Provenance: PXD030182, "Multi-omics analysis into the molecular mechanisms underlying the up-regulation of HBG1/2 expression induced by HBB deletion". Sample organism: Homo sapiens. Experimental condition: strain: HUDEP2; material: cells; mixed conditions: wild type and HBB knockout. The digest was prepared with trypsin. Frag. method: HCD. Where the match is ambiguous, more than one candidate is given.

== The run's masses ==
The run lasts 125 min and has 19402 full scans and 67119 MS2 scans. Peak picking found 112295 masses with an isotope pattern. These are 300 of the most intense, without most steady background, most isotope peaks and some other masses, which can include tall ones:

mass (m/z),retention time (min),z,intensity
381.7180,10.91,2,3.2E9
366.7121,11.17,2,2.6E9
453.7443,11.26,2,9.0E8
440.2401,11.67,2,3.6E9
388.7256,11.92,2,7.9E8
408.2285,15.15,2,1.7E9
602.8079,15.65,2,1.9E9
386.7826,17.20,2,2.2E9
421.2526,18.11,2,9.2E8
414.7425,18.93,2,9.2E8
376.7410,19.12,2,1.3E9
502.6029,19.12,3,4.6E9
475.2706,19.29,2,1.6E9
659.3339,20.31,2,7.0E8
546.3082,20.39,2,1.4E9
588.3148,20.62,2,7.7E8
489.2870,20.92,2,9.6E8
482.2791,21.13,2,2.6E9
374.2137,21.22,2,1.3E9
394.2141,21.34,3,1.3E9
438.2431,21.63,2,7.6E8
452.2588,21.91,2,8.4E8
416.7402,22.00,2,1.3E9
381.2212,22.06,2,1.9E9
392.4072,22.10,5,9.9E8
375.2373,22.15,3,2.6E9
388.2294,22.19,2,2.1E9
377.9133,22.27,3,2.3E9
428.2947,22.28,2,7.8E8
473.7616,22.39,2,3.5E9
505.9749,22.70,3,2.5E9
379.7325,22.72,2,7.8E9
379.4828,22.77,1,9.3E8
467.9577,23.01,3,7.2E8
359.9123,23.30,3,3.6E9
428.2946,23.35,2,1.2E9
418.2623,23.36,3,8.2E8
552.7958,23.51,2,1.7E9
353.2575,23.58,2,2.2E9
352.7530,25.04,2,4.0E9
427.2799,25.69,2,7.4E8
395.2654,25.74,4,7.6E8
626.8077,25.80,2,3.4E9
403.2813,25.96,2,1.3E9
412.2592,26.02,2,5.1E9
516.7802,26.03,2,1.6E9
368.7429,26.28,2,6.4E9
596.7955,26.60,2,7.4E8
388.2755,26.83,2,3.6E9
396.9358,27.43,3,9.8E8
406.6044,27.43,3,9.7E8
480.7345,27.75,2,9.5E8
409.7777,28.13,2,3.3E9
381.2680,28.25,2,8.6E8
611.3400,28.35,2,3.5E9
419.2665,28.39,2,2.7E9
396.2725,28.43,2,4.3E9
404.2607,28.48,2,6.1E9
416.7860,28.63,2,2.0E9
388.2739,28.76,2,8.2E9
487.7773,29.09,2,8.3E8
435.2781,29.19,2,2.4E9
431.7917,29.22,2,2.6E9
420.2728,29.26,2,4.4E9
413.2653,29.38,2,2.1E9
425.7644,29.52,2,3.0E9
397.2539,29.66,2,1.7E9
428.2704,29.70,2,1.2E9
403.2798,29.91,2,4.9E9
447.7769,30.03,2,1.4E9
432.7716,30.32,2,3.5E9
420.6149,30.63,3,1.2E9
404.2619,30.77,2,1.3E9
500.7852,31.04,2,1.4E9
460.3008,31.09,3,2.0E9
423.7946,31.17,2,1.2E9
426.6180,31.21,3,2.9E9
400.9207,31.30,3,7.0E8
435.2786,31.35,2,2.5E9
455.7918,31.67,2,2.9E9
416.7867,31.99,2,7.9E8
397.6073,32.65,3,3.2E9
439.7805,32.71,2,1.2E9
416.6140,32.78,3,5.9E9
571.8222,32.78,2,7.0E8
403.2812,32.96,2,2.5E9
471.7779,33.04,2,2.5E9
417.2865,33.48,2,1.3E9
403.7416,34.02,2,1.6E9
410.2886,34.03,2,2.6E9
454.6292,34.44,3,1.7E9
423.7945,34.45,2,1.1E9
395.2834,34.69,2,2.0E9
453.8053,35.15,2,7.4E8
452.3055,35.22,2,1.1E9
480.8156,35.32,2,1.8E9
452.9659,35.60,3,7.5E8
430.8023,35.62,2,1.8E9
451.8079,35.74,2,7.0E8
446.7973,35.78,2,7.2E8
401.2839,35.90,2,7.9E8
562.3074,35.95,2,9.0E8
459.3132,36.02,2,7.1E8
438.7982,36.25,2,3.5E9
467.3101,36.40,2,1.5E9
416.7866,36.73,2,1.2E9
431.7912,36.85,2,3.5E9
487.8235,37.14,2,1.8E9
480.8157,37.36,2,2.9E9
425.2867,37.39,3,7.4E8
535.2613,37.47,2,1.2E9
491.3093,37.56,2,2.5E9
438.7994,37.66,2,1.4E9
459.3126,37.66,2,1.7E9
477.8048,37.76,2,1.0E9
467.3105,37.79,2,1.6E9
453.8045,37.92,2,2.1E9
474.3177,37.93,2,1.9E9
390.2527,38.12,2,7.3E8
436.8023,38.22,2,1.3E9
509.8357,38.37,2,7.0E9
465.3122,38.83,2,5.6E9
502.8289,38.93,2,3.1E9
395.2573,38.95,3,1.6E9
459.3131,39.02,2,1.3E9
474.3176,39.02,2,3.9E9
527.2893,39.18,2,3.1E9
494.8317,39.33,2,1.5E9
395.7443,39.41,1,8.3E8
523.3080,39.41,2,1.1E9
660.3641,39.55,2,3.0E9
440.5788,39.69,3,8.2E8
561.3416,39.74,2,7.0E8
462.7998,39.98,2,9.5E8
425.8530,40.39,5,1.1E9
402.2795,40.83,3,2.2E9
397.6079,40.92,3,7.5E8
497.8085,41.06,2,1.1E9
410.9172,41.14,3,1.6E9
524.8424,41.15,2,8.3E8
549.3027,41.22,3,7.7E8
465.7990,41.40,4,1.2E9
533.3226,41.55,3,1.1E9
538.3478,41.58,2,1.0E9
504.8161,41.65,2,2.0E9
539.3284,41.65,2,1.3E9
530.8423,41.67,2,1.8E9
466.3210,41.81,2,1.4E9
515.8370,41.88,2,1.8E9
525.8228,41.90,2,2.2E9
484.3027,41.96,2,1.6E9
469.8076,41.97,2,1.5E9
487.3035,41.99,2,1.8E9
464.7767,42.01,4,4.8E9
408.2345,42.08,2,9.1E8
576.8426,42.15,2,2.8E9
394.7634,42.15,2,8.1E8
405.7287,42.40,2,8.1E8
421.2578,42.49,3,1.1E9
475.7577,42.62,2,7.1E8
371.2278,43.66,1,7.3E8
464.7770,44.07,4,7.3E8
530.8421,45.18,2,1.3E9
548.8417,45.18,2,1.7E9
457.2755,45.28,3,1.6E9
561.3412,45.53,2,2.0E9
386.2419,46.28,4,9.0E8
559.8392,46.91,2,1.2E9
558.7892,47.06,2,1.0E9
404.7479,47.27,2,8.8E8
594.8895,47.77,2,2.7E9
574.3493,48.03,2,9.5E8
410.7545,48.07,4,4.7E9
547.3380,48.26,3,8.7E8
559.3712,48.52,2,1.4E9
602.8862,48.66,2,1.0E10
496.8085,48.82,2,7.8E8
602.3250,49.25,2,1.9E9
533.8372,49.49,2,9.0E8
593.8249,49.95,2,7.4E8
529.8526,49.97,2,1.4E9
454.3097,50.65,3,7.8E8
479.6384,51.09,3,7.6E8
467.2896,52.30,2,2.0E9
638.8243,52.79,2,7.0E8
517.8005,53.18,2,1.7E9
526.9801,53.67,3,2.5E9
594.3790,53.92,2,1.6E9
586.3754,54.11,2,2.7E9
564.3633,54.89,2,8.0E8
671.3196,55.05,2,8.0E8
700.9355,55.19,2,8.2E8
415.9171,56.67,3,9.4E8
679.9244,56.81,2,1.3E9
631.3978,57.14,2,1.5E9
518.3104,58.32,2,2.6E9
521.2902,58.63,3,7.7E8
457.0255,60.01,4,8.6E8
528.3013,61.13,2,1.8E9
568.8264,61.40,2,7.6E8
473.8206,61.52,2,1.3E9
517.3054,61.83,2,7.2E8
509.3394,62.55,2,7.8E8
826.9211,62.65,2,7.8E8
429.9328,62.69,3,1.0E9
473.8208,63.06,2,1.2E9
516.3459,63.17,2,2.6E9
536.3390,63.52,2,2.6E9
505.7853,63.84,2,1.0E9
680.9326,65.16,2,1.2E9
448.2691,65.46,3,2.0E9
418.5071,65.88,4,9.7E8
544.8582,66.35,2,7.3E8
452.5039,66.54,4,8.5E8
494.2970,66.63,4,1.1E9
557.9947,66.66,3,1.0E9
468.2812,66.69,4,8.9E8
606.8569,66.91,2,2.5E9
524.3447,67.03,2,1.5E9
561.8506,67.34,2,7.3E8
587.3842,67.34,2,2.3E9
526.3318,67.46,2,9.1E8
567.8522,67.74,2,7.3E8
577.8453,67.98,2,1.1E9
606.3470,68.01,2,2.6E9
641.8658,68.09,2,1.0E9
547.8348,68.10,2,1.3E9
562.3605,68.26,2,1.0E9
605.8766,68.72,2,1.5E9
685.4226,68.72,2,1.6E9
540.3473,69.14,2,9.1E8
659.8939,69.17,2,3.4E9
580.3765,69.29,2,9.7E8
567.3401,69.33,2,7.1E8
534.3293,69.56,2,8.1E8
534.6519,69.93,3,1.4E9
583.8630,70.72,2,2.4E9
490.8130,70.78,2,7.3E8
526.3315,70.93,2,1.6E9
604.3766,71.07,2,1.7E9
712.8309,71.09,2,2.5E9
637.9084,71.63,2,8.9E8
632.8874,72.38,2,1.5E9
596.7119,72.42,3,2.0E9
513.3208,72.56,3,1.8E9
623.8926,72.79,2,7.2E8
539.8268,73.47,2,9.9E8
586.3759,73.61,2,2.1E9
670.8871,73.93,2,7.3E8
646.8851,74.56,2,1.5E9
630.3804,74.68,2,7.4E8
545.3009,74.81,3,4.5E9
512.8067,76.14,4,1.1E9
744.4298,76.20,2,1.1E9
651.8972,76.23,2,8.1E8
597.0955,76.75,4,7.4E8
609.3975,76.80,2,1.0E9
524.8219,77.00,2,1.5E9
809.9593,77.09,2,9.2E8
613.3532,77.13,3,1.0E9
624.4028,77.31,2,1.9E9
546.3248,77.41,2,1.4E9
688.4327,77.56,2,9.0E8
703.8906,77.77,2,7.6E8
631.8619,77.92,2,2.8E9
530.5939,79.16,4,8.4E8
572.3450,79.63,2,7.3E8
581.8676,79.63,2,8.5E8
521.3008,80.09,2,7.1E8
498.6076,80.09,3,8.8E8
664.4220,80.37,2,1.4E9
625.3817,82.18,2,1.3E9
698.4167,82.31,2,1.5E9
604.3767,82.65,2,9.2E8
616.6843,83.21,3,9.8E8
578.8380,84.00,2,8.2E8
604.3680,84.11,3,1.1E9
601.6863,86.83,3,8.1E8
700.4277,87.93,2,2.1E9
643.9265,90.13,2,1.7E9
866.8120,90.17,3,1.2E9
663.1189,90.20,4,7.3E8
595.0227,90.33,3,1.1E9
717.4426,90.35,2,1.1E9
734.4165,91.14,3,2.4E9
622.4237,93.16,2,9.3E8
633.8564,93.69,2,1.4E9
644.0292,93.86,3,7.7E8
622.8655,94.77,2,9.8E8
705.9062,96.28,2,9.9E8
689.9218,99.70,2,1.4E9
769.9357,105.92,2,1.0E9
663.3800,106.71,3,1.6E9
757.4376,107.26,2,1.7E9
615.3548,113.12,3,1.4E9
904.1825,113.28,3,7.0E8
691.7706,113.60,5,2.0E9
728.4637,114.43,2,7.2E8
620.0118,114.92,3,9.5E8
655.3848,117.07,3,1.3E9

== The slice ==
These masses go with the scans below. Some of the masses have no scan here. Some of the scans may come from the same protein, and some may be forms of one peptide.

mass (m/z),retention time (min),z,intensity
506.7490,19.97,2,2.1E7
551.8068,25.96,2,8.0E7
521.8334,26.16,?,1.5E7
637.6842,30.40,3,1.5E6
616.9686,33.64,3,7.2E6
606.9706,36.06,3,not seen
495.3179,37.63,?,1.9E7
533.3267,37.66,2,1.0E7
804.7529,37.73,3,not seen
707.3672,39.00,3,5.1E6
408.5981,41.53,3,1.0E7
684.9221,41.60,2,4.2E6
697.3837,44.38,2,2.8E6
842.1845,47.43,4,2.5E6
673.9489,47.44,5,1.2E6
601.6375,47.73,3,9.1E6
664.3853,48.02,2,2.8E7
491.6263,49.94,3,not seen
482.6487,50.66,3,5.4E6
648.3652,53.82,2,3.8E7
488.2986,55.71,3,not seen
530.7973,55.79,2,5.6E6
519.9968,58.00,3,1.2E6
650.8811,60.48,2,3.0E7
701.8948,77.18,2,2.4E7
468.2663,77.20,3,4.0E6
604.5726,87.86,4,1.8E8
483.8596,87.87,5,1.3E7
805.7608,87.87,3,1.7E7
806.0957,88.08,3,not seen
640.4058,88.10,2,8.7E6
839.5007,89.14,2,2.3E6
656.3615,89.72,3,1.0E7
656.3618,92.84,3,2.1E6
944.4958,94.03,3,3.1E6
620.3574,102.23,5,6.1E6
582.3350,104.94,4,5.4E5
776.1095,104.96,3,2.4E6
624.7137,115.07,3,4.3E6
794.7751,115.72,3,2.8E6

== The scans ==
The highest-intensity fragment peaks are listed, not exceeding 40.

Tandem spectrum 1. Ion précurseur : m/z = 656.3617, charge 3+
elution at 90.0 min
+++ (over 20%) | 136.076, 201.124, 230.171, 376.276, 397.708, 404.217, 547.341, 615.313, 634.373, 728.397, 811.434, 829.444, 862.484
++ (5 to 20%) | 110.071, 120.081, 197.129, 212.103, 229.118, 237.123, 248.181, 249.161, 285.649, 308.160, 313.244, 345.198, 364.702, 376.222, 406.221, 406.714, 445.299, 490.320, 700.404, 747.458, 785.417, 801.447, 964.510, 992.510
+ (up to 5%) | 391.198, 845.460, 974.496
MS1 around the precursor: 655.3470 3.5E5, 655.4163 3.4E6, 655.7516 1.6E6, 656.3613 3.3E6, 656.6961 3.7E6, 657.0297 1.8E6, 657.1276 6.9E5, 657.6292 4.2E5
Proposed peptide: [+229.1629]-C[+71.0371]PNLTYLN[+0.9840]LSGNK[+229.1629], probability 0.90
Protein: Acidic leucine-rich nuclear phosphoprotein 32 family member E (ANP32E, Q9BTT0)
Fragment matches:
376.276,y1+
490.320,y2+
547.341,y3+
634.373,y4+
747.458,y5+
862.484,y6+
404.217,b1+
615.313,b3+
728.397,b4+
829.444,b5+
992.510,b6+
845.460,y6-NH3+
811.434,b5-H2O+
974.496,b6-H2O+
376.222,a1+
700.404,a4+
801.447,a5+
964.510,a6+
201.124,int. LS
212.103,int. PN
229.118,int. LN[+0.9840]
136.076,imm Y
230.171,cleaved tag

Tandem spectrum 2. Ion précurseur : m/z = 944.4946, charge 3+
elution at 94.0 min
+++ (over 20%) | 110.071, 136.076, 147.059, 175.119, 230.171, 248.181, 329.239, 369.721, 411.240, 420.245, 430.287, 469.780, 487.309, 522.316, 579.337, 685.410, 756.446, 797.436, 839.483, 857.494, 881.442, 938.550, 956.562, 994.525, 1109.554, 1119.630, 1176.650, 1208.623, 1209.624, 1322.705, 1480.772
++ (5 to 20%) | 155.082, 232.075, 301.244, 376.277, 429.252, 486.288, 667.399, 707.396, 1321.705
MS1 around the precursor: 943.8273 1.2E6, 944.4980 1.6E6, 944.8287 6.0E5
Proposed peptide: [+229.1629]-VTGPTATVYGC[+71.0371]GTLVDLC[+71.0371]QGPHLR with an M+2 precursor, probability 0.90
Protein: Threonine--tRNA ligase, mitochondrial (TARS2, Q9BW92)
Fragment matches:
175.119,y1+
522.316,y4+
579.337,y5+
707.396,y6+
881.442,y7+
994.525,y8+
1109.554,y9+
1208.623,y10+
1321.705,y11+
329.239,b1+
430.287,b2+
487.309,b3+
685.410,b5+
756.446,b6+
857.494,b7+
956.562,b8+
1119.630,b9+
1176.650,b10+
667.399,b5-H2O+
839.483,b7-H2O+
938.550,b8-H2O+
301.244,a1+
155.082,int. GP
232.075,int. GC[+71.0371]
110.071,imm H
136.076,imm Y
230.171,cleaved tag
1209.624,y10+ isotope
1322.705,y11+ isotope

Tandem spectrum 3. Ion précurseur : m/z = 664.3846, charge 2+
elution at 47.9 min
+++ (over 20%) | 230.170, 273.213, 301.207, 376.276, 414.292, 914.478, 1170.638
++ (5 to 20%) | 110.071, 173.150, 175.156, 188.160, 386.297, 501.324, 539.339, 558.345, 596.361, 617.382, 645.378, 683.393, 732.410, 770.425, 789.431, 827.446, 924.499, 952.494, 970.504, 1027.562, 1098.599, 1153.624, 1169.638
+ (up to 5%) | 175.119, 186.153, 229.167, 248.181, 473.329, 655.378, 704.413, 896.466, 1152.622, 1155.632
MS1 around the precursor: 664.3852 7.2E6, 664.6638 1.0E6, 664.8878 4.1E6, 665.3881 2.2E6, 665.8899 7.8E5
Proposed peptide: (tmt)-ALSGSSGYK(tmt), probability 0.99
Protein: Transcription initiation factor IIE subunit beta (GTF2E2, P29084)
Fragment matches:
376.276,y1+
539.339,y2+
596.361,y3+
683.393,y4+
770.425,y5+
827.446,y6+
914.478,y7+
1027.562,y8+
301.207,b1+
414.292,b2+
501.324,b3+
558.345,b4+
645.378,b5+
732.410,b6+
789.431,b7+
952.494,b8+
896.466,y7-H2O+
273.213,a1+
386.297,a2+
473.329,a3+
617.382,a5+
704.413,a6+
924.499,a8+
655.378,p-H2O++
230.170,cleaved tag

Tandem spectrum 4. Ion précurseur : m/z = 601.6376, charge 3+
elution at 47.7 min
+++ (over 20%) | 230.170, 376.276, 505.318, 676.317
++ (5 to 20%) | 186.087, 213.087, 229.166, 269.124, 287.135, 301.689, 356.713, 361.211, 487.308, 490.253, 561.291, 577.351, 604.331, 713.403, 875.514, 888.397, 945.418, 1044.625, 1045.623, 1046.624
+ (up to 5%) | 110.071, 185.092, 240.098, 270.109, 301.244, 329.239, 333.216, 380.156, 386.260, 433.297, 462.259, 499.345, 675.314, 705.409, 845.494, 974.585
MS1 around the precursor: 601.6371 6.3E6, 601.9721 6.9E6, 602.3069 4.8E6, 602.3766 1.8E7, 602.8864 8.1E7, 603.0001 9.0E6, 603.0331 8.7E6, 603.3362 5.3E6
Proposed peptide: (tmt)-MEADPDGQQPEK(tmt), probability 0.99
Protein: SWI/SNF complex subunit SMARCC1 (SMARCC1, Q92922)
Fragment matches:
376.276,y1+
505.318,y2+
301.689,y3++
361.211,b1+
490.253,b2+
561.291,b3+
676.317,b4+
888.397,b6+
945.418,b7+
487.308,y2-H2O+
713.403,y4-NH3+
356.713,y4-H2O++
333.216,a1+
462.259,a2+
185.092,int. DP-CO
186.087,int. GQ
213.087,int. DP
270.109,int. PDG
230.170,cleaved tag

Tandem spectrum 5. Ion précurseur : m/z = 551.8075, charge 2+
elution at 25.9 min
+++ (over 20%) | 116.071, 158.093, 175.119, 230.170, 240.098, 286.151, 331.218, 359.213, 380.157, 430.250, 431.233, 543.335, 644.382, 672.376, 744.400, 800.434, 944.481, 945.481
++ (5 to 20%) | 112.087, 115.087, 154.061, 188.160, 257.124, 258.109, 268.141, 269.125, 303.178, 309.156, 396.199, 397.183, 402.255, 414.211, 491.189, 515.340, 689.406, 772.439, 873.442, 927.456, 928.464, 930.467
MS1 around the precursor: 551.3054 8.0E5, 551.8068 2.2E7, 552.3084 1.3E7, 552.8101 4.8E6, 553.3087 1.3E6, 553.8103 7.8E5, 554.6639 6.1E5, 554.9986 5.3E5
Proposed peptide: (tmt)-EALEQQR, probability 0.99
Protein: SWI/SNF complex subunit SMARCC1 (SMARCC1, Q92922) (or a close relative)
Fragment matches:
175.119,y1+
303.178,y2+
431.233,y3+
744.400,y6+
359.213,b1+
430.250,b2+
543.335,b3+
672.376,b4+
800.434,b5+
158.093,y1-NH3+
286.151,y2-NH3+
414.211,y3-NH3+
331.218,a1+
402.255,a2+
515.340,a3+
644.382,a4+
772.439,a5+
240.098,int. EQ-H2O
257.124,int. QQ
258.109,int. EQ
112.087,imm R-NH3
230.170,cleaved tag

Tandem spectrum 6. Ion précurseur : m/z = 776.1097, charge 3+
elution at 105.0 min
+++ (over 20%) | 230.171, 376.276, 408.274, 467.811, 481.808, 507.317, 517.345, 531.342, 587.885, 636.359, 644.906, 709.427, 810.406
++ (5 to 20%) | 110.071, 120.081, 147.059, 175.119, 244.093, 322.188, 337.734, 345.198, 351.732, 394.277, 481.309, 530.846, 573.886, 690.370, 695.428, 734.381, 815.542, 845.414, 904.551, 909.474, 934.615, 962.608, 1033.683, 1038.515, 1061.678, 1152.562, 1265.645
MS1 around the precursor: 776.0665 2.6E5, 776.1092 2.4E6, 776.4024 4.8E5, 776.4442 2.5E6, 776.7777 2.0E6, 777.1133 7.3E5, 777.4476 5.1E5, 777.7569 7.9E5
Proposed peptide: [+229.1629]-DK[+229.1629]LFVINEVC[+71.0371]EMK[+229.1629], probability 0.90
Protein: Ribosome biogenesis protein BRX1 homolog (BRIX1, Q8TDN6)
Fragment matches:
376.276,y1+
507.317,y2+
636.359,y3+
810.406,y4+
909.474,y5+
1038.515,y6+
1152.562,y7+
1265.645,y8+
345.198,b1+
351.732,b2++
815.542,b3+
408.274,b3++
962.608,b4+
481.808,b4++
1061.678,b5+
531.342,b5++
587.885,b6++
644.906,b7++
709.427,b8++
934.615,a4+
1033.683,a5+
244.093,int. NE
120.081,imm F
230.171,cleaved tag

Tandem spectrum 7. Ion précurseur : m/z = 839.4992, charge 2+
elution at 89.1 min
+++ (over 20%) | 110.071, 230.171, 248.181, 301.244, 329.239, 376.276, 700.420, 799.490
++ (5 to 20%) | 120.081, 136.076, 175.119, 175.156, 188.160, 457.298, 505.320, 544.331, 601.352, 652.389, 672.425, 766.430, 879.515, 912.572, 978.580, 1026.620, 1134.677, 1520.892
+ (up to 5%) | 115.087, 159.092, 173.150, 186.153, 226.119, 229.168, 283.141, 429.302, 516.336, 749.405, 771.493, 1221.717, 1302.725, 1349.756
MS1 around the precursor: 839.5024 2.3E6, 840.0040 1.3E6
Proposed peptide: (tmt)-VQSGVVINFEK(tmt), probability 0.99
Protein: Integrator complex subunit 6 (INTS6, Q9UL03) (or a close relative)
Fragment matches:
376.276,y1+
505.320,y2+
652.389,y3+
766.430,y4+
879.515,y5+
978.580,y6+
1134.677,y8+
1221.717,y9+
1349.756,y10+
329.239,b1+
457.298,b2+
544.331,b3+
601.352,b4+
700.420,b5+
799.490,b6+
912.572,b7+
1026.620,b8+
1302.725,b10+
749.405,y4-NH3+
301.244,a1+
429.302,a2+
516.336,a3+
672.425,a5+
771.493,a6+
120.081,imm F
230.171,cleaved tag

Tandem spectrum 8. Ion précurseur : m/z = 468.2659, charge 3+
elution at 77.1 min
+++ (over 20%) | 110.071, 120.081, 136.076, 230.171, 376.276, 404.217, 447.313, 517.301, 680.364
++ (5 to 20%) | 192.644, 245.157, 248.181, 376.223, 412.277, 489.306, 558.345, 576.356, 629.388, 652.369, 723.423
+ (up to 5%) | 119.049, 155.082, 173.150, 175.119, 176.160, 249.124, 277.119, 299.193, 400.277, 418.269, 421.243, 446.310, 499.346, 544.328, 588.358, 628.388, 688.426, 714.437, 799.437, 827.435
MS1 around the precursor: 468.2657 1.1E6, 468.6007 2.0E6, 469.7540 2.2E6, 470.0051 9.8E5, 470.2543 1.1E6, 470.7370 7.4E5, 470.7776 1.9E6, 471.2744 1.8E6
Proposed peptide: [+229.1629]-C[+71.0371]IYFEAK[+229.1629], probability 0.90
Protein: Ribosome biogenesis protein BRX1 homolog (BRIX1, Q8TDN6)
Fragment matches:
376.276,y1+
447.313,y2+
576.356,y3+
723.423,y4+
404.217,b1+
517.301,b2+
680.364,b3+
827.435,b4+
558.345,y3-H2O+
376.223,a1+
489.306,a2+
652.369,a3+
799.437,a4+
249.124,int. FE-CO
277.119,int. FE
120.081,imm F
136.076,imm Y
230.171,cleaved tag

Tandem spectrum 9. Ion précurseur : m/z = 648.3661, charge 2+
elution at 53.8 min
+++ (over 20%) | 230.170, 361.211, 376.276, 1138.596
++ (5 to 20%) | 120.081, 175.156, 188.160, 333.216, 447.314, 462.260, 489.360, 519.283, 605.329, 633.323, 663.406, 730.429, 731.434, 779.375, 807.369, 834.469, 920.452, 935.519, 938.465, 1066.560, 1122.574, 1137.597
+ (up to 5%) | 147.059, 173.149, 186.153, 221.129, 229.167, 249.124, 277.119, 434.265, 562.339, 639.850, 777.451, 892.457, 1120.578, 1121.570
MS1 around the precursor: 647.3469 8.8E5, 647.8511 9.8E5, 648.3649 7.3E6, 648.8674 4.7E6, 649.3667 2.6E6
Proposed peptide: [+229.1629]-MTGNC[+71.0371]LK[+229.1629], probability 0.90
Protein: Ribosome biogenesis protein BRX1 homolog (BRIX1, Q8TDN6)
Fragment matches:
376.276,y1+
489.360,y2+
663.406,y3+
777.451,y4+
834.469,y5+
935.519,y6+
361.211,b1+
462.260,b2+
519.283,b3+
633.323,b4+
807.369,b5+
920.452,b6+
333.216,a1+
434.265,a2+
605.329,a4+
779.375,a5+
892.457,a6+
639.850,p-NH3++
230.170,cleaved tag

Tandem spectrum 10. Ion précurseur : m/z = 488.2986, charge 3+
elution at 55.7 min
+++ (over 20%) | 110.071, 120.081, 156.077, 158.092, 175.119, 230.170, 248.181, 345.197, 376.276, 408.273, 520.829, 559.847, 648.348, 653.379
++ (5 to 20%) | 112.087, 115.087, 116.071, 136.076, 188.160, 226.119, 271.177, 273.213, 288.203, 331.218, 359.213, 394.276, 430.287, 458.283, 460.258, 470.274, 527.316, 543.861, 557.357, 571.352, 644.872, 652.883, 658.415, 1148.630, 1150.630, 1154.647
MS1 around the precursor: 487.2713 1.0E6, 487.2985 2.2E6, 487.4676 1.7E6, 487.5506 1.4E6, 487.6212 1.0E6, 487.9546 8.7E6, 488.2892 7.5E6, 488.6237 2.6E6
Proposed peptide: (tmt)-DLK(tmt)PQTFR, probability 0.99
Protein: Integrator complex subunit 6 (INTS6, Q9UL03)
Fragment matches:
175.119,y1+
648.348,y5+
559.847,y7++
345.197,b1+
458.283,b2+
408.273,b3++
520.829,b5++
571.352,b6++
158.092,y1-NH3+
430.287,a2+
112.087,imm R-NH3
120.081,imm F
230.170,cleaved tag

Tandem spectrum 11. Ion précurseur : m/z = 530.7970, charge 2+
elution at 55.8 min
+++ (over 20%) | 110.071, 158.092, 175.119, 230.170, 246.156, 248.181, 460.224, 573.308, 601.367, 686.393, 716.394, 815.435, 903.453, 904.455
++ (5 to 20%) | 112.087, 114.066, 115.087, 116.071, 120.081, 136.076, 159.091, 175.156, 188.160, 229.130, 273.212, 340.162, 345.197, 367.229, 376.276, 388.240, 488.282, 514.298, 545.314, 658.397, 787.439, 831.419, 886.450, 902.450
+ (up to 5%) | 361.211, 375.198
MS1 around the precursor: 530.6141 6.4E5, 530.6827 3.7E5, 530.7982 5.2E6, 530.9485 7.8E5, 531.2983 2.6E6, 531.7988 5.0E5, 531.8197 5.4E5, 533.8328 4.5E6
Proposed peptide: (tmt)-DDLLEAR, probability 0.99
Protein: Rho GTPase-activating protein 45 (ARHGAP45, Q92619)
Fragment matches:
175.119,y1+
246.156,y2+
375.198,y3+
488.282,y4+
601.367,y5+
716.394,y6+
345.197,b1+
460.224,b2+
573.308,b3+
686.393,b4+
815.435,b5+
158.092,y1-NH3+
229.130,y2-NH3+
545.314,a3+
658.397,a4+
787.439,a5+
112.087,imm R-NH3
230.170,cleaved tag

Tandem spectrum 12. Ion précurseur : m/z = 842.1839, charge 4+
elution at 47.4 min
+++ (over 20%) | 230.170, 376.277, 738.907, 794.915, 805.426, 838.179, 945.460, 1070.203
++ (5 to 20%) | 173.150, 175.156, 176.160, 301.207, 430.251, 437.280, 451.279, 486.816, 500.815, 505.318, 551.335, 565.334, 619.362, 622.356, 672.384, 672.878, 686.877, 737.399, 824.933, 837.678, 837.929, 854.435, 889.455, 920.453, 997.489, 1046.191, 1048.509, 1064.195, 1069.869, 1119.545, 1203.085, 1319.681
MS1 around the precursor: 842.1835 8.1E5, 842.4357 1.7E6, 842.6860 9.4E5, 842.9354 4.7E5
Proposed peptide: (tmt)-AENK(tmt)VENETDEGDK(tmt)AQDGENEK(tmt), probability 0.99
Protein: SWI/SNF complex subunit SMARCC1 (SMARCC1, Q92922)
Fragment matches:
376.277,y1+
505.318,y2+
619.362,y3+
805.426,y5+
920.453,y6+
1048.509,y7+
1119.545,y8+
738.907,y9++
824.933,y11++
889.455,y12++
997.489,y14++
301.207,b1+
430.251,b2+
451.279,b4++
500.815,b5++
565.334,b6++
622.356,b7++
686.877,b8++
737.399,b9++
794.915,b10++
945.460,b13++
854.435,b17+++
837.678,p-H2O++++
837.929,p-NH3++++
672.384,int. DK(tmt)AQ
230.170,cleaved tag
838.179,p-NH3++++ isotope

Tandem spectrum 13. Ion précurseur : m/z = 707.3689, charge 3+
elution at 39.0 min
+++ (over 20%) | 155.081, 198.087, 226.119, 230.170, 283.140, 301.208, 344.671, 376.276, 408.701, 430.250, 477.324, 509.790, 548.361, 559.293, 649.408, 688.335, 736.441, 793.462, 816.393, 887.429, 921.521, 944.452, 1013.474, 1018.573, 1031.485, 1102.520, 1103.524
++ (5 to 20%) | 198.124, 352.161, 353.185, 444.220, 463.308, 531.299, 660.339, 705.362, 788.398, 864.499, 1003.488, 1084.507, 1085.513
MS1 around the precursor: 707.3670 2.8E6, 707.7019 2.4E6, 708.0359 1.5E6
Proposed peptide: (tmt)-AEEEQAGSAPGAGSTATK(tmt), probability 0.99
Protein: Rho GTPase-activating protein 45 (ARHGAP45, Q92619)
Fragment matches:
376.276,y1+
477.324,y2+
548.361,y3+
649.408,y4+
736.441,y5+
793.462,y6+
864.499,y7+
921.521,y8+
1018.573,y9+
509.790,y9++
301.208,b1+
430.250,b2+
559.293,b3+
688.335,b4+
816.393,b5+
887.429,b6+
944.452,b7+
1031.485,b8+
1102.520,b9+
1013.474,b8-H2O+
1084.507,b9-H2O+
531.299,a3+
660.339,a4+
788.398,a5+
1003.488,a8+
155.081,int. PG
226.119,int. APG
283.140,int. PGAG
230.170,cleaved tag
1085.513,b9-H2O+ isotope
1103.524,b9+ isotope

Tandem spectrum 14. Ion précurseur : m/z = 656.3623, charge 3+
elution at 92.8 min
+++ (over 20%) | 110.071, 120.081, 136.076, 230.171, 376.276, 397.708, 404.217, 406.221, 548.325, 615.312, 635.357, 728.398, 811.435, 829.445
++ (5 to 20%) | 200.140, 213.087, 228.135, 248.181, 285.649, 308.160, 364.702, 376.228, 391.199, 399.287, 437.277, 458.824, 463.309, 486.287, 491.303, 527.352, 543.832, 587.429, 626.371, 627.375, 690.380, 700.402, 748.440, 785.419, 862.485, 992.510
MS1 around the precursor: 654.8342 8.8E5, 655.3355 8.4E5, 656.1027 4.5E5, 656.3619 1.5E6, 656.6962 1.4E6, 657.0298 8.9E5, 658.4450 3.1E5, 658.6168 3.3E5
Same precursor as scan 1, but 3 min later. A modification may sit on another residue here, which would move the fragments between the two sites. Shared peaks include that scan's b1+, b3+, b4+, b5+, b6+, y1+ and y6+.
Proposed peptide: [+229.1629]-C[+71.0371]PNLTYLNLSGN[+0.9840]K[+229.1629], probability 0.90
Protein: Acidic leucine-rich nuclear phosphoprotein 32 family member E (ANP32E, Q9BTT0)
Fragment matches:
376.276,y1+
491.303,y2+
548.325,y3+
635.357,y4+
748.440,y5+
862.485,y6+
404.217,b1+
615.312,b3+
728.398,b4+
829.445,b5+
992.510,b6+
811.435,b5-H2O+
700.402,a4+
200.140,int. NL-CO
228.135,int. NL
391.199,int. YLN
136.076,imm Y
230.171,cleaved tag

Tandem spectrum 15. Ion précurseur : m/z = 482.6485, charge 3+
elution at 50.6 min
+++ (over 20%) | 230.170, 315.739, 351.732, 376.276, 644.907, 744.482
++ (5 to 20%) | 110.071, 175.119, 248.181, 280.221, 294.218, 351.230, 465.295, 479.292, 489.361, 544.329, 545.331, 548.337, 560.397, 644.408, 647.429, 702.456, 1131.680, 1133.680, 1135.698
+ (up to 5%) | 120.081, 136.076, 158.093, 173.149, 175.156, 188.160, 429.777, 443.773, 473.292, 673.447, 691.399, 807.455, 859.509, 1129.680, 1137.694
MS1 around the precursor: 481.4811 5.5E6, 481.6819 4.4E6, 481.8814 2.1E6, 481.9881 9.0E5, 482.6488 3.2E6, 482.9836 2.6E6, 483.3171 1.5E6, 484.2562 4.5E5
Proposed peptide: (tmt)-K(tmt)DPSALK(tmt), probability 0.99
Protein: rRNA-processing protein FCF1 homolog (FCF1, Q9Y324)
Fragment matches:
376.276,y1+
489.361,y2+
560.397,y3+
647.429,y4+
744.482,y5+
859.509,y6+
294.218,b1++
702.456,b2+
351.732,b2++
443.773,b4++
479.292,b5++
230.170,cleaved tag

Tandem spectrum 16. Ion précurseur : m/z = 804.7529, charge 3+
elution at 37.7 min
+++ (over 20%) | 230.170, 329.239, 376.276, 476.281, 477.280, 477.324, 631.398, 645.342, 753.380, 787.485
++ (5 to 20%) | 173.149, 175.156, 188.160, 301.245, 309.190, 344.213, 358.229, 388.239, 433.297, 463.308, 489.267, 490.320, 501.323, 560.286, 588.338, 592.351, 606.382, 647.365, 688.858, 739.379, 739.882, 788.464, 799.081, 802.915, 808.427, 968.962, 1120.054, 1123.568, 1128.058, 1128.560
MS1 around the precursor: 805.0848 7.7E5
Proposed peptide: (tmt)-NSEK(tmt)EQDSEVSEDTK(tmt), probability 0.99
Protein: SWI/SNF complex subunit SMARCC1 (SMARCC1, Q92922)
Fragment matches:
376.276,y1+
477.324,y2+
592.351,y3+
808.427,y5+
1123.568,y8+
344.213,b1+
560.286,b3+
645.342,b7++
688.858,b8++
753.380,b9++
802.915,b10++
799.081,p-NH3+++
230.170,cleaved tag

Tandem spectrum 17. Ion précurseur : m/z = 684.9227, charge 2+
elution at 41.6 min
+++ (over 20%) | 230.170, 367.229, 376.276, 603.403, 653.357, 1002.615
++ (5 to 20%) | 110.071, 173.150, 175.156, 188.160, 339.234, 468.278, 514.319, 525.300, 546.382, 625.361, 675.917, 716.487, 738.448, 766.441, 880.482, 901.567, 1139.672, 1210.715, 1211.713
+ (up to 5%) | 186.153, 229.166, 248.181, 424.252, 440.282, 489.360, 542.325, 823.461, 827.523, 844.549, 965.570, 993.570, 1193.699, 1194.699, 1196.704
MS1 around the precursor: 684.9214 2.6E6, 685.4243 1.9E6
Proposed peptide: (tmt)-HTGQIGGLK(tmt), probability 0.99
Protein: Threonine--tRNA ligase, mitochondrial (TARS2, Q9BW92)
Fragment matches:
376.276,y1+
489.360,y2+
546.382,y3+
603.403,y4+
716.487,y5+
844.549,y6+
901.567,y7+
1002.615,y8+
367.229,b1+
468.278,b2+
525.300,b3+
653.357,b4+
766.441,b5+
823.461,b6+
880.482,b7+
993.570,b8+
827.523,y6-NH3+
339.234,a1+
440.282,a2+
625.361,a4+
738.448,a5+
965.570,a8+
675.917,p-H2O++
110.071,imm H
230.170,cleaved tag

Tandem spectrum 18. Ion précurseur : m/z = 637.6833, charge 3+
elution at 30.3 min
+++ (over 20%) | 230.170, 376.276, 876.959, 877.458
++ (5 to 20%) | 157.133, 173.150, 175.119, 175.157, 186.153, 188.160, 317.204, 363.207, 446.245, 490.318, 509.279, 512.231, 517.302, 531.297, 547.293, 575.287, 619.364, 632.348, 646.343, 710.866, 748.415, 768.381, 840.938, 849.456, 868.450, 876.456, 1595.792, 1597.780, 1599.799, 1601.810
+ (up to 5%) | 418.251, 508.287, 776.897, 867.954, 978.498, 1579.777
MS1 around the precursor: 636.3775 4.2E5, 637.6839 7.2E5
Proposed peptide: (tmt)-SEEK(tmt)ETEENK(tmt) with an M+1 precursor, probability 0.99
Protein: SWI/SNF complex subunit SMARCC1 (SMARCC1, Q92922)
Fragment matches:
376.276,y1+
490.318,y2+
619.364,y3+
748.415,y4+
849.456,y5+
978.498,y6+
317.204,b1+
446.245,b2+
575.287,b3+
531.297,b5++
646.343,b7++
710.866,b8++
418.251,a2+
547.293,a3+
230.170,cleaved tag

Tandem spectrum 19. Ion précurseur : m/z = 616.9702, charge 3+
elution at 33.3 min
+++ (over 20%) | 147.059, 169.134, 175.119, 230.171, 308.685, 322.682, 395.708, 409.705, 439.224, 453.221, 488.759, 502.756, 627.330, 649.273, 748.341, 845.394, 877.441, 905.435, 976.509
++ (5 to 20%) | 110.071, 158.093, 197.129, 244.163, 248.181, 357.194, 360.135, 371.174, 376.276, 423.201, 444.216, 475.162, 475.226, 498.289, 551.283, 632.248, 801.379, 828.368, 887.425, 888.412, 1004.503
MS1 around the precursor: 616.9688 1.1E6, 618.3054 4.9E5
Proposed peptide: [+229.1629]-REEC[+71.0371]SVPVC[+71.0371]GQDR, probability 0.90
Protein: Prothrombin (F2, P00735, Bos taurus), a common contaminant
Fragment matches:
175.119,y1+
475.226,y4+
649.273,y5+
748.341,y6+
845.394,y7+
423.201,y7++
322.682,b3++
409.705,b4++
905.435,b5+
453.221,b5++
1004.503,b6+
502.756,b6++
551.283,b7++
158.093,y1-NH3+
632.248,y5-NH3+
828.368,y7-NH3+
498.289,b2-NH3+
627.330,b3-NH3+
801.379,b4-NH3+
887.425,b5-H2O+
888.412,b5-NH3+
444.216,b5-H2O++
877.441,a5+
976.509,a6+
169.134,int. VP-CO
197.129,int. VP
360.135,int. C[+71.0371]GQ
371.174,int. PVC[+71.0371]
475.162,int. C[+71.0371]GQD
230.171,cleaved tag

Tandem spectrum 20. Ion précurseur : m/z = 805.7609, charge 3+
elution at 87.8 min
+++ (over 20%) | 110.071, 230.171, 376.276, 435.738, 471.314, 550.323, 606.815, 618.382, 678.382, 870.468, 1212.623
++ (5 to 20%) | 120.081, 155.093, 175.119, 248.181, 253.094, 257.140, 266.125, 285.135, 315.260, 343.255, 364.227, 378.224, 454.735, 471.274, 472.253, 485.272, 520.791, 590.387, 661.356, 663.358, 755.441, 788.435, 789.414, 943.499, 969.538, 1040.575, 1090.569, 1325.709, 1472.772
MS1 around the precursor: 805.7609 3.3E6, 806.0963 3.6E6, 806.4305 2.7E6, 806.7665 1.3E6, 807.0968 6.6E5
Proposed peptide: [+229.1629]-LQFHDVAGDIFHQQC[+71.0371]K[+229.1629], probability 0.90
Protein: Glucose-6-phosphate 1-dehydrogenase (G6PD, P11413)
Fragment matches:
376.276,y1+
550.323,y2+
678.382,y3+
943.499,y5+
472.253,y5++
1090.569,y6+
343.255,b1+
471.314,b2+
618.382,b3+
755.441,b4+
378.224,b4++
870.468,b5+
435.738,b5++
969.538,b6+
485.272,b6++
1040.575,b7+
520.791,b7++
1212.623,b9+
606.815,b9++
1325.709,b10+
663.358,b10++
1472.772,b11+
661.356,y3-NH3+
788.435,y4-H2O+
789.414,y4-NH3+
315.260,a1+
590.387,a3+
253.094,int. HD
257.140,int. FH-CO
266.125,int. HQ
285.135,int. FH
110.071,imm H
120.081,imm F
230.171,cleaved tag

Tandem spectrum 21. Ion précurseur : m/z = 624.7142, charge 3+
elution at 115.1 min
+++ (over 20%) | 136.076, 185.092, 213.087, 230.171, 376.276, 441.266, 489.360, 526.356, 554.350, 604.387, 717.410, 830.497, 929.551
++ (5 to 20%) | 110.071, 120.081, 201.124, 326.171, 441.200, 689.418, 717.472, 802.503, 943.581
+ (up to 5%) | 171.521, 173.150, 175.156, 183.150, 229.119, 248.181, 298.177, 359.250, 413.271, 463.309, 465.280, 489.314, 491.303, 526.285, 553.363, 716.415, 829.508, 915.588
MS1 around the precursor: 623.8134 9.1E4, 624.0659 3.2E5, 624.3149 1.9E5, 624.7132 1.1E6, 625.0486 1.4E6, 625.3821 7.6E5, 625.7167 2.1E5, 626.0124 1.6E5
Proposed peptide: (tmt)-PNIYLIPDIDLK(tmt), probability 0.99
Protein: SWI/SNF complex subunit SMARCC1 (SMARCC1, Q92922)
Fragment matches:
376.276,y1+
489.360,y2+
604.387,y3+
717.472,y4+
929.551,y6+
465.280,y6++
441.266,b2+
554.350,b3+
717.410,b4+
830.497,b5+
943.581,b6+
359.250,y1-NH3+
413.271,a2+
526.356,a3+
689.418,a4+
802.503,a5+
915.588,a6+
185.092,int. PD-CO
201.124,int. DI-CO
213.087,int. PD
229.119,int. DI
326.171,int. IPD
441.200,int. PDID
136.076,imm Y
230.171,cleaved tag

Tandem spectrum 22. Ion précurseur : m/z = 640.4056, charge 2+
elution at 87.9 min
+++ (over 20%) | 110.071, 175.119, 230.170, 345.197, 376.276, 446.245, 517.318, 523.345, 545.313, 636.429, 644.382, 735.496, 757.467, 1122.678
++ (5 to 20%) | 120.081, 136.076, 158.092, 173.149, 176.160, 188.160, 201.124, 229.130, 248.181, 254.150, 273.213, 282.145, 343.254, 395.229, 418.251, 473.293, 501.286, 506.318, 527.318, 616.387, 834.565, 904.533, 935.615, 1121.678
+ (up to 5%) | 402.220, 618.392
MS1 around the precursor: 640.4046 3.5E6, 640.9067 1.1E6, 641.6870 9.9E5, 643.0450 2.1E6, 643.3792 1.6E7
Proposed peptide: (tmt)-DTVVLFK(tmt), probability 0.99
Protein: Protein disulfide-isomerase A2 (PDIA2, Q13087)
Fragment matches:
376.276,y1+
523.345,y2+
636.429,y3+
735.496,y4+
834.565,y5+
935.615,y6+
345.197,b1+
446.245,b2+
545.313,b3+
644.382,b4+
757.467,b5+
904.533,b6+
506.318,y2-NH3+
418.251,a2+
517.318,a3+
616.387,a4+
201.124,int. TV
120.081,imm F
230.170,cleaved tag

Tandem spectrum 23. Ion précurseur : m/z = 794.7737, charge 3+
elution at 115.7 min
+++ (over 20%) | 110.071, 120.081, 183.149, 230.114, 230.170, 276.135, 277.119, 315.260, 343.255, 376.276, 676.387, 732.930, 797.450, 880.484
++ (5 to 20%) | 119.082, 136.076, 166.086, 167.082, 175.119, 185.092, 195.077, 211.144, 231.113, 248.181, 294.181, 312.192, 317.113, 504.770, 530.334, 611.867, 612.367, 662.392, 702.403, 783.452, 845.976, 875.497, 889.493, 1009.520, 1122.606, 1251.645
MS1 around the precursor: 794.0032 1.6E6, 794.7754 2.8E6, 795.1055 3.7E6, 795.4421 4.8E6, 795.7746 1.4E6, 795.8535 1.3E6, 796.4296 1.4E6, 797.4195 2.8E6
Proposed peptide: (tmt)-LPFDK(tmt)YELEPSPLTQF, probability 0.99
Protein: Integrator complex subunit 6 (INTS6, Q9UL03)
Fragment matches:
166.086,y1+
343.255,b1+
702.403,b4+
530.334,b5++
611.867,b6++
676.387,b7++
732.930,b8++
797.450,b9++
845.976,b10++
889.493,b11++
276.135,y2-H2O+
277.119,y2-NH3+
880.484,b11-H2O++
315.260,a1+
167.082,int. PS-H2O
183.149,int. PL-CO
185.092,int. PS
211.144,int. PL
230.114,int. TQ
294.181,int. PLT-H2O
312.192,int. PLT
1009.520,int. PFDK(tmt)YE
120.081,imm F
136.076,imm Y
230.170,cleaved tag
612.367,b6++ isotope

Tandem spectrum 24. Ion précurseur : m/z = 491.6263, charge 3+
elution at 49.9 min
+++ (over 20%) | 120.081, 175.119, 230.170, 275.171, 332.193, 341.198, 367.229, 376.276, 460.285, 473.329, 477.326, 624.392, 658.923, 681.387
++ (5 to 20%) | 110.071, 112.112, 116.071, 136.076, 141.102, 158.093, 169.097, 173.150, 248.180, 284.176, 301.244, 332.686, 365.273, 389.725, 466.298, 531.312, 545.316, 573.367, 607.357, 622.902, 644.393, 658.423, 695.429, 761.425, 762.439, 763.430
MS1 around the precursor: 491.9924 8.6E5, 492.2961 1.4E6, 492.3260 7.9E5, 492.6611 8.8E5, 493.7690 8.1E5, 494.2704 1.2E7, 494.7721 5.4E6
Proposed peptide: (tmt)-HVTNPAFTK(tmt), probability 0.99
Protein: SWI/SNF complex subunit SMARCC1 (SMARCC1, Q92922)
Fragment matches:
376.276,y1+
477.326,y2+
624.392,y3+
695.429,y4+
367.229,b1+
466.298,b2+
284.176,b3++
681.387,b4+
341.198,b4++
389.725,b5++
545.316,y8-NH3++
275.171,b3-H2O++
332.193,b4-H2O++
332.686,b4-NH3++
141.102,int. PA-CO
169.097,int. PA
110.071,imm H
120.081,imm F
230.170,cleaved tag

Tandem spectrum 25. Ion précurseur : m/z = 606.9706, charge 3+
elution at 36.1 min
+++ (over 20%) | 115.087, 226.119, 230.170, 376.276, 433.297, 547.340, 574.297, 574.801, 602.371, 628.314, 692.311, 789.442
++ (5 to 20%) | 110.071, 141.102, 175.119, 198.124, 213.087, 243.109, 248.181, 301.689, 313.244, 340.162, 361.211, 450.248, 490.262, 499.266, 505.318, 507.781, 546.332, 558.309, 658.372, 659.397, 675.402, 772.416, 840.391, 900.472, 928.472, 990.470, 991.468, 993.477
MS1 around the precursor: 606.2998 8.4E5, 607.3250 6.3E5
Relative to scan 4, this peptide measures about 16.00 Da heavier. The peaks in common include scan 4's y1+, y2+ and y3++. Moved by the same mass: scan 4's b4+ to 692.311.
Proposed peptide: (tmt)-M(ox)EADPDGQQPEK(tmt), probability 0.90
Protein: SWI/SNF complex subunit SMARCC1 (SMARCC1, Q92922)
Fragment matches:
376.276,y1+
505.318,y2+
602.371,y3+
301.689,y3++
692.311,b4+
628.314,b4-CH4SO+
840.391,b6-CH4SO+
230.170,cleaved tag

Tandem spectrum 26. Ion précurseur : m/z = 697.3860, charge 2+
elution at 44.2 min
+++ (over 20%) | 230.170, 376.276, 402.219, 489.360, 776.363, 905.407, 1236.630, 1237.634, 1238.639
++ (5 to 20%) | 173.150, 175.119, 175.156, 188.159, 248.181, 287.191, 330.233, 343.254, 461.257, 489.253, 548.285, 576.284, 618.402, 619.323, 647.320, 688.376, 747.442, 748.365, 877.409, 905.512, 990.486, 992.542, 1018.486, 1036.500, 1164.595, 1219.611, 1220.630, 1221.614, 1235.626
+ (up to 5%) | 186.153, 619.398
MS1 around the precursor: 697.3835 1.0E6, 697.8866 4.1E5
Proposed peptide: (tmt)-GDSSAEELK(tmt), probability 0.99
Protein: Large ribosomal subunit protein eL13 (RPL13, P26373)
Fragment matches:
376.276,y1+
489.360,y2+
618.402,y3+
747.442,y4+
905.512,y6+
992.542,y7+
287.191,b1+
402.219,b2+
489.253,b3+
576.284,b4+
647.320,b5+
776.363,b6+
905.407,b7+
1018.486,b8+
461.257,a3+
548.285,a4+
619.323,a5+
748.365,a6+
877.409,a7+
688.376,p-H2O++
230.170,cleaved tag

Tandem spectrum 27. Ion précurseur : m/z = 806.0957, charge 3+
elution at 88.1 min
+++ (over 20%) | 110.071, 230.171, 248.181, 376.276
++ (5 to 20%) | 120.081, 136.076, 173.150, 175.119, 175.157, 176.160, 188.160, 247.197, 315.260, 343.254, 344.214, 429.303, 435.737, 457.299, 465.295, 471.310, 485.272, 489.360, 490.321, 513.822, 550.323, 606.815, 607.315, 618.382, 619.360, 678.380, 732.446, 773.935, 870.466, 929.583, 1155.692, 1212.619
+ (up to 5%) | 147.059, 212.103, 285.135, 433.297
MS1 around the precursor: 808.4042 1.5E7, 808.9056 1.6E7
Proposed peptide: [+229.1629]-LQFHDVAGDIFHQQC[+71.0371]K[+229.1629] with an M+1 precursor, probability 0.90
Protein: Glucose-6-phosphate 1-dehydrogenase (G6PD, P11413)
Fragment matches:
376.276,y1+
550.323,y2+
678.380,y3+
343.254,b1+
471.310,b2+
618.382,b3+
870.466,b5+
435.737,b5++
485.272,b6++
1212.619,b9+
606.815,b9++
315.260,a1+
110.071,imm H
120.081,imm F
230.171,cleaved tag
607.315,b9++ isotope

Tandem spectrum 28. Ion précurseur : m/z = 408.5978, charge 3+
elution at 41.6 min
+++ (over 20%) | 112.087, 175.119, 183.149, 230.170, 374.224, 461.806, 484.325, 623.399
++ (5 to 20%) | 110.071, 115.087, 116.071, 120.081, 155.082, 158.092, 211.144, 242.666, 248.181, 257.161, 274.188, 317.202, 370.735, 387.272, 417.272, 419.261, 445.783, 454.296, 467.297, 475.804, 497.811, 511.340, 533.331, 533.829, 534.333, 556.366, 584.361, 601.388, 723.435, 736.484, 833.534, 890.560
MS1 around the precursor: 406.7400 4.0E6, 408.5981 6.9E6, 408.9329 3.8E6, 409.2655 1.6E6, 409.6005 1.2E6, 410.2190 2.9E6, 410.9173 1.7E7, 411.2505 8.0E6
Proposed peptide: (tmt)-SGPIRPIVR, probability 0.99
Protein: Large ribosomal subunit protein eL13 (RPL13, P26373)
Fragment matches:
175.119,y1+
274.188,y2+
387.272,y3+
484.325,y4+
242.666,y4++
454.296,y8++
317.202,b1+
374.224,b2+
584.361,b4+
370.735,b5++
419.261,b6++
475.804,b7++
158.092,y1-NH3+
257.161,y2-NH3+
467.297,y4-NH3+
623.399,y5-NH3+
736.484,y6-NH3+
833.534,y7-NH3+
417.272,y7-NH3++
890.560,y8-NH3+
445.783,y8-NH3++
723.435,b5-NH3+
556.366,a4+
155.082,int. GP
183.149,int. PI-CO
211.144,int. PI
112.087,imm R-NH3
230.170,cleaved tag

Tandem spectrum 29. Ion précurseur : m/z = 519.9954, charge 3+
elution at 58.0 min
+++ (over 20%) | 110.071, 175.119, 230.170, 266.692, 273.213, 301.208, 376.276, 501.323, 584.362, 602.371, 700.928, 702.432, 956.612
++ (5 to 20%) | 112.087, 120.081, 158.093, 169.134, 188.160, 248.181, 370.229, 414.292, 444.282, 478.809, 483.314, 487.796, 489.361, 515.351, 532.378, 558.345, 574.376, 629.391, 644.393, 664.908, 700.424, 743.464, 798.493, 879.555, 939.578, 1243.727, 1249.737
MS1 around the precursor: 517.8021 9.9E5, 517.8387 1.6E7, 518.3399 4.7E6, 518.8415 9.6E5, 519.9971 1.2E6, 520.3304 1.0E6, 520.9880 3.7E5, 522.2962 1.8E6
Proposed peptide: (tmt)-ALSTPVVEK(tmt)R, probability 0.99
Protein: Transcription initiation factor IIE subunit beta (GTF2E2, P29084)
Fragment matches:
175.119,y1+
532.378,y2+
266.692,y2++
956.612,y6+
478.809,y6++
629.391,y9++
301.208,b1+
414.292,b2+
501.323,b3+
602.371,b4+
798.493,b6+
158.093,y1-NH3+
515.351,y2-NH3+
644.393,y3-NH3+
743.464,y4-NH3+
939.578,y6-NH3+
483.314,b3-H2O+
584.362,b4-H2O+
879.555,b7-H2O+
273.213,a1+
574.376,a4+
112.087,imm R-NH3
230.170,cleaved tag

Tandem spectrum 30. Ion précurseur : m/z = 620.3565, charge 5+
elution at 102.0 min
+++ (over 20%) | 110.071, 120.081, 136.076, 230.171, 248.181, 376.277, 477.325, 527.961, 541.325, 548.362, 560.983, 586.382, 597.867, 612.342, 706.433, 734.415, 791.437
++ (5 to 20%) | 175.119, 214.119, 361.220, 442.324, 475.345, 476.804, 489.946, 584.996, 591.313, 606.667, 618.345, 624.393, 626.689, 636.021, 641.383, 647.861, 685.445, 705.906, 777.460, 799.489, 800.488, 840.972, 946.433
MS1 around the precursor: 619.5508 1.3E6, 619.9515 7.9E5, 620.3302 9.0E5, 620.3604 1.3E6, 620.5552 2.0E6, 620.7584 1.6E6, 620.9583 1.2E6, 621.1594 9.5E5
Proposed peptide: (tmt)-K(tmt)VEHEISEGNVATAAAAALASAATK(tmt), probability 0.99
Protein: SWI/SNF complex subunit SMARCC1 (SMARCC1, Q92922)
Fragment matches:
376.277,y1+
477.325,y2+
548.362,y3+
706.433,y5+
476.804,b4++
541.325,b5++
361.220,b5+++
597.867,b6++
641.383,b7++
705.906,b8++
734.415,b9++
489.946,b9+++
791.437,b10++
527.961,b10+++
840.972,b11++
560.983,b11+++
618.345,b13+++
214.119,int. NV
110.071,imm H
230.171,cleaved tag

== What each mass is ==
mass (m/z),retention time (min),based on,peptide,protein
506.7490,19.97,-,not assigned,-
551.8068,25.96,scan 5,(tmt)-EALEQQR,SMARCC1 (or a close relative)
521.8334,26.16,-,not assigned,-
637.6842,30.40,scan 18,(tmt)-SEEK(tmt)ETEENK(tmt) with an M+1 precursor,SMARCC1
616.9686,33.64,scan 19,[+229.1629]-REEC[+71.0371]SVPVC[+71.0371]GQDR,"F2 of Bos taurus, a contaminant"
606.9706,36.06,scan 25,(tmt)-M(ox)EADPDGQQPEK(tmt),SMARCC1
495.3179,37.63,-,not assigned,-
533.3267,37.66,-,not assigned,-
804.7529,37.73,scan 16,(tmt)-NSEK(tmt)EQDSEVSEDTK(tmt),SMARCC1
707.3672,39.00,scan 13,(tmt)-AEEEQAGSAPGAGSTATK(tmt),ARHGAP45
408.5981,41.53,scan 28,(tmt)-SGPIRPIVR,RPL13
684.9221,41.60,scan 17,(tmt)-HTGQIGGLK(tmt),TARS2
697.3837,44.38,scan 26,(tmt)-GDSSAEELK(tmt),RPL13
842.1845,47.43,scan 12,(tmt)-AENK(tmt)VENETDEGDK(tmt)AQDGENEK(tmt),SMARCC1
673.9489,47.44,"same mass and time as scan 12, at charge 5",(tmt)-AENK(tmt)VENETDEGDK(tmt)AQDGENEK(tmt),SMARCC1
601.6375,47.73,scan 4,(tmt)-MEADPDGQQPEK(tmt),SMARCC1
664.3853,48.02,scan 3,(tmt)-ALSGSSGYK(tmt),GTF2E2
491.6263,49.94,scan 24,(tmt)-HVTNPAFTK(tmt),SMARCC1
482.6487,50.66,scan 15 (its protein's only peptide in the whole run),(tmt)-K(tmt)DPSALK(tmt),FCF1 (rests on one peptide)
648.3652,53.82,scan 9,[+229.1629]-MTGNC[+71.0371]LK[+229.1629],BRIX1
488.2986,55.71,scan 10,(tmt)-DLK(tmt)PQTFR,INTS6
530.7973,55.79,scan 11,(tmt)-DDLLEAR,ARHGAP45
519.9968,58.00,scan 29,(tmt)-ALSTPVVEK(tmt)R,GTF2E2
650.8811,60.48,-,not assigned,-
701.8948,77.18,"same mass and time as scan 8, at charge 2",[+229.1629]-C[+71.0371]IYFEAK[+229.1629],BRIX1
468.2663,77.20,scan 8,[+229.1629]-C[+71.0371]IYFEAK[+229.1629],BRIX1
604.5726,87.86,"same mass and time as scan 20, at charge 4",[+229.1629]-LQFHDVAGDIFHQQC[+71.0371]K[+229.1629],G6PD
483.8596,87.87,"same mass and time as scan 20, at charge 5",[+229.1629]-LQFHDVAGDIFHQQC[+71.0371]K[+229.1629],G6PD
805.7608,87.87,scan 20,[+229.1629]-LQFHDVAGDIFHQQC[+71.0371]K[+229.1629],G6PD
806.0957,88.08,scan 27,[+229.1629]-LQFHDVAGDIFHQQC[+71.0371]K[+229.1629] with an M+1 precursor,G6PD
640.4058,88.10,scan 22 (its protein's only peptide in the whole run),(tmt)-DTVVLFK(tmt),PDIA2 (rests on one peptide)
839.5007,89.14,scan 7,(tmt)-VQSGVVINFEK(tmt),INTS6 (or a close relative)
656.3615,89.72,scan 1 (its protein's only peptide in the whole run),[+229.1629]-C[+71.0371]PNLTYLN[+0.9840]LSGNK[+229.1629],ANP32E (rests on one peptide)
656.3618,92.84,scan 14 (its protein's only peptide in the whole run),[+229.1629]-C[+71.0371]PNLTYLNLSGN[+0.9840]K[+229.1629],ANP32E (rests on one peptide)
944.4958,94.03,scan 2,[+229.1629]-VTGPTATVYGC[+71.0371]GTLVDLC[+71.0371]QGPHLR with an M+2 precursor,TARS2
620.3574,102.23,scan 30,(tmt)-K(tmt)VEHEISEGNVATAAAAALASAATK(tmt),SMARCC1
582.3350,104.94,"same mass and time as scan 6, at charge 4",[+229.1629]-DK[+229.1629]LFVINEVC[+71.0371]EMK[+229.1629],BRIX1
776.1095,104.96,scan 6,[+229.1629]-DK[+229.1629]LFVINEVC[+71.0371]EMK[+229.1629],BRIX1
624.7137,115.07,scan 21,(tmt)-PNIYLIPDIDLK(tmt),SMARCC1
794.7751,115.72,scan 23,(tmt)-LPFDK(tmt)YELEPSPLTQF,INTS6

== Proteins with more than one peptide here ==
- Scans 2 and 17: 2 peptides of Threonine--tRNA ligase, mitochondrial (TARS2, Q9BW92). These scans cover residues 223-255 of its 718 residues.
- Scans 3 and 29: 2 peptides of Transcription initiation factor IIE subunit beta (GTF2E2, P29084). These scans cover residues 16-25 and 66-74 of its 291 residues.
- Scans 4, 5, 12, 16, 18, 21, 24, 25 and 30: 8 peptides of SWI/SNF complex subunit SMARCC1 (SMARCC1, Q92922). These scans cover residues 95-103, 168-179, 781-839, 856-880 and 926-932 of its 1105 residues. 1 of the peptides could also come from a close relative.
- Scans 6, 8 and 9: 3 peptides of Ribosome biogenesis protein BRX1 homolog (BRIX1, Q8TDN6). These scans cover residues 98-110, 115-121 and 154-160 of its 353 residues.
- Scans 7, 10 and 23: 3 peptides of Integrator complex subunit 6 (INTS6, Q9UL03). These scans cover residues 227-237, 322-337 and 535-542 of its 887 residues. 1 of the peptides could also come from a close relative.
- Scans 11 and 13: 2 peptides of Rho GTPase-activating protein 45 (ARHGAP45, Q92619). These scans cover residues 140-146 and 426-443 of its 1136 residues.
- Scans 26 and 28: 2 peptides of Large ribosomal subunit protein eL13 (RPL13, P26373). These scans cover residues 52-60 and 137-145 of its 211 residues.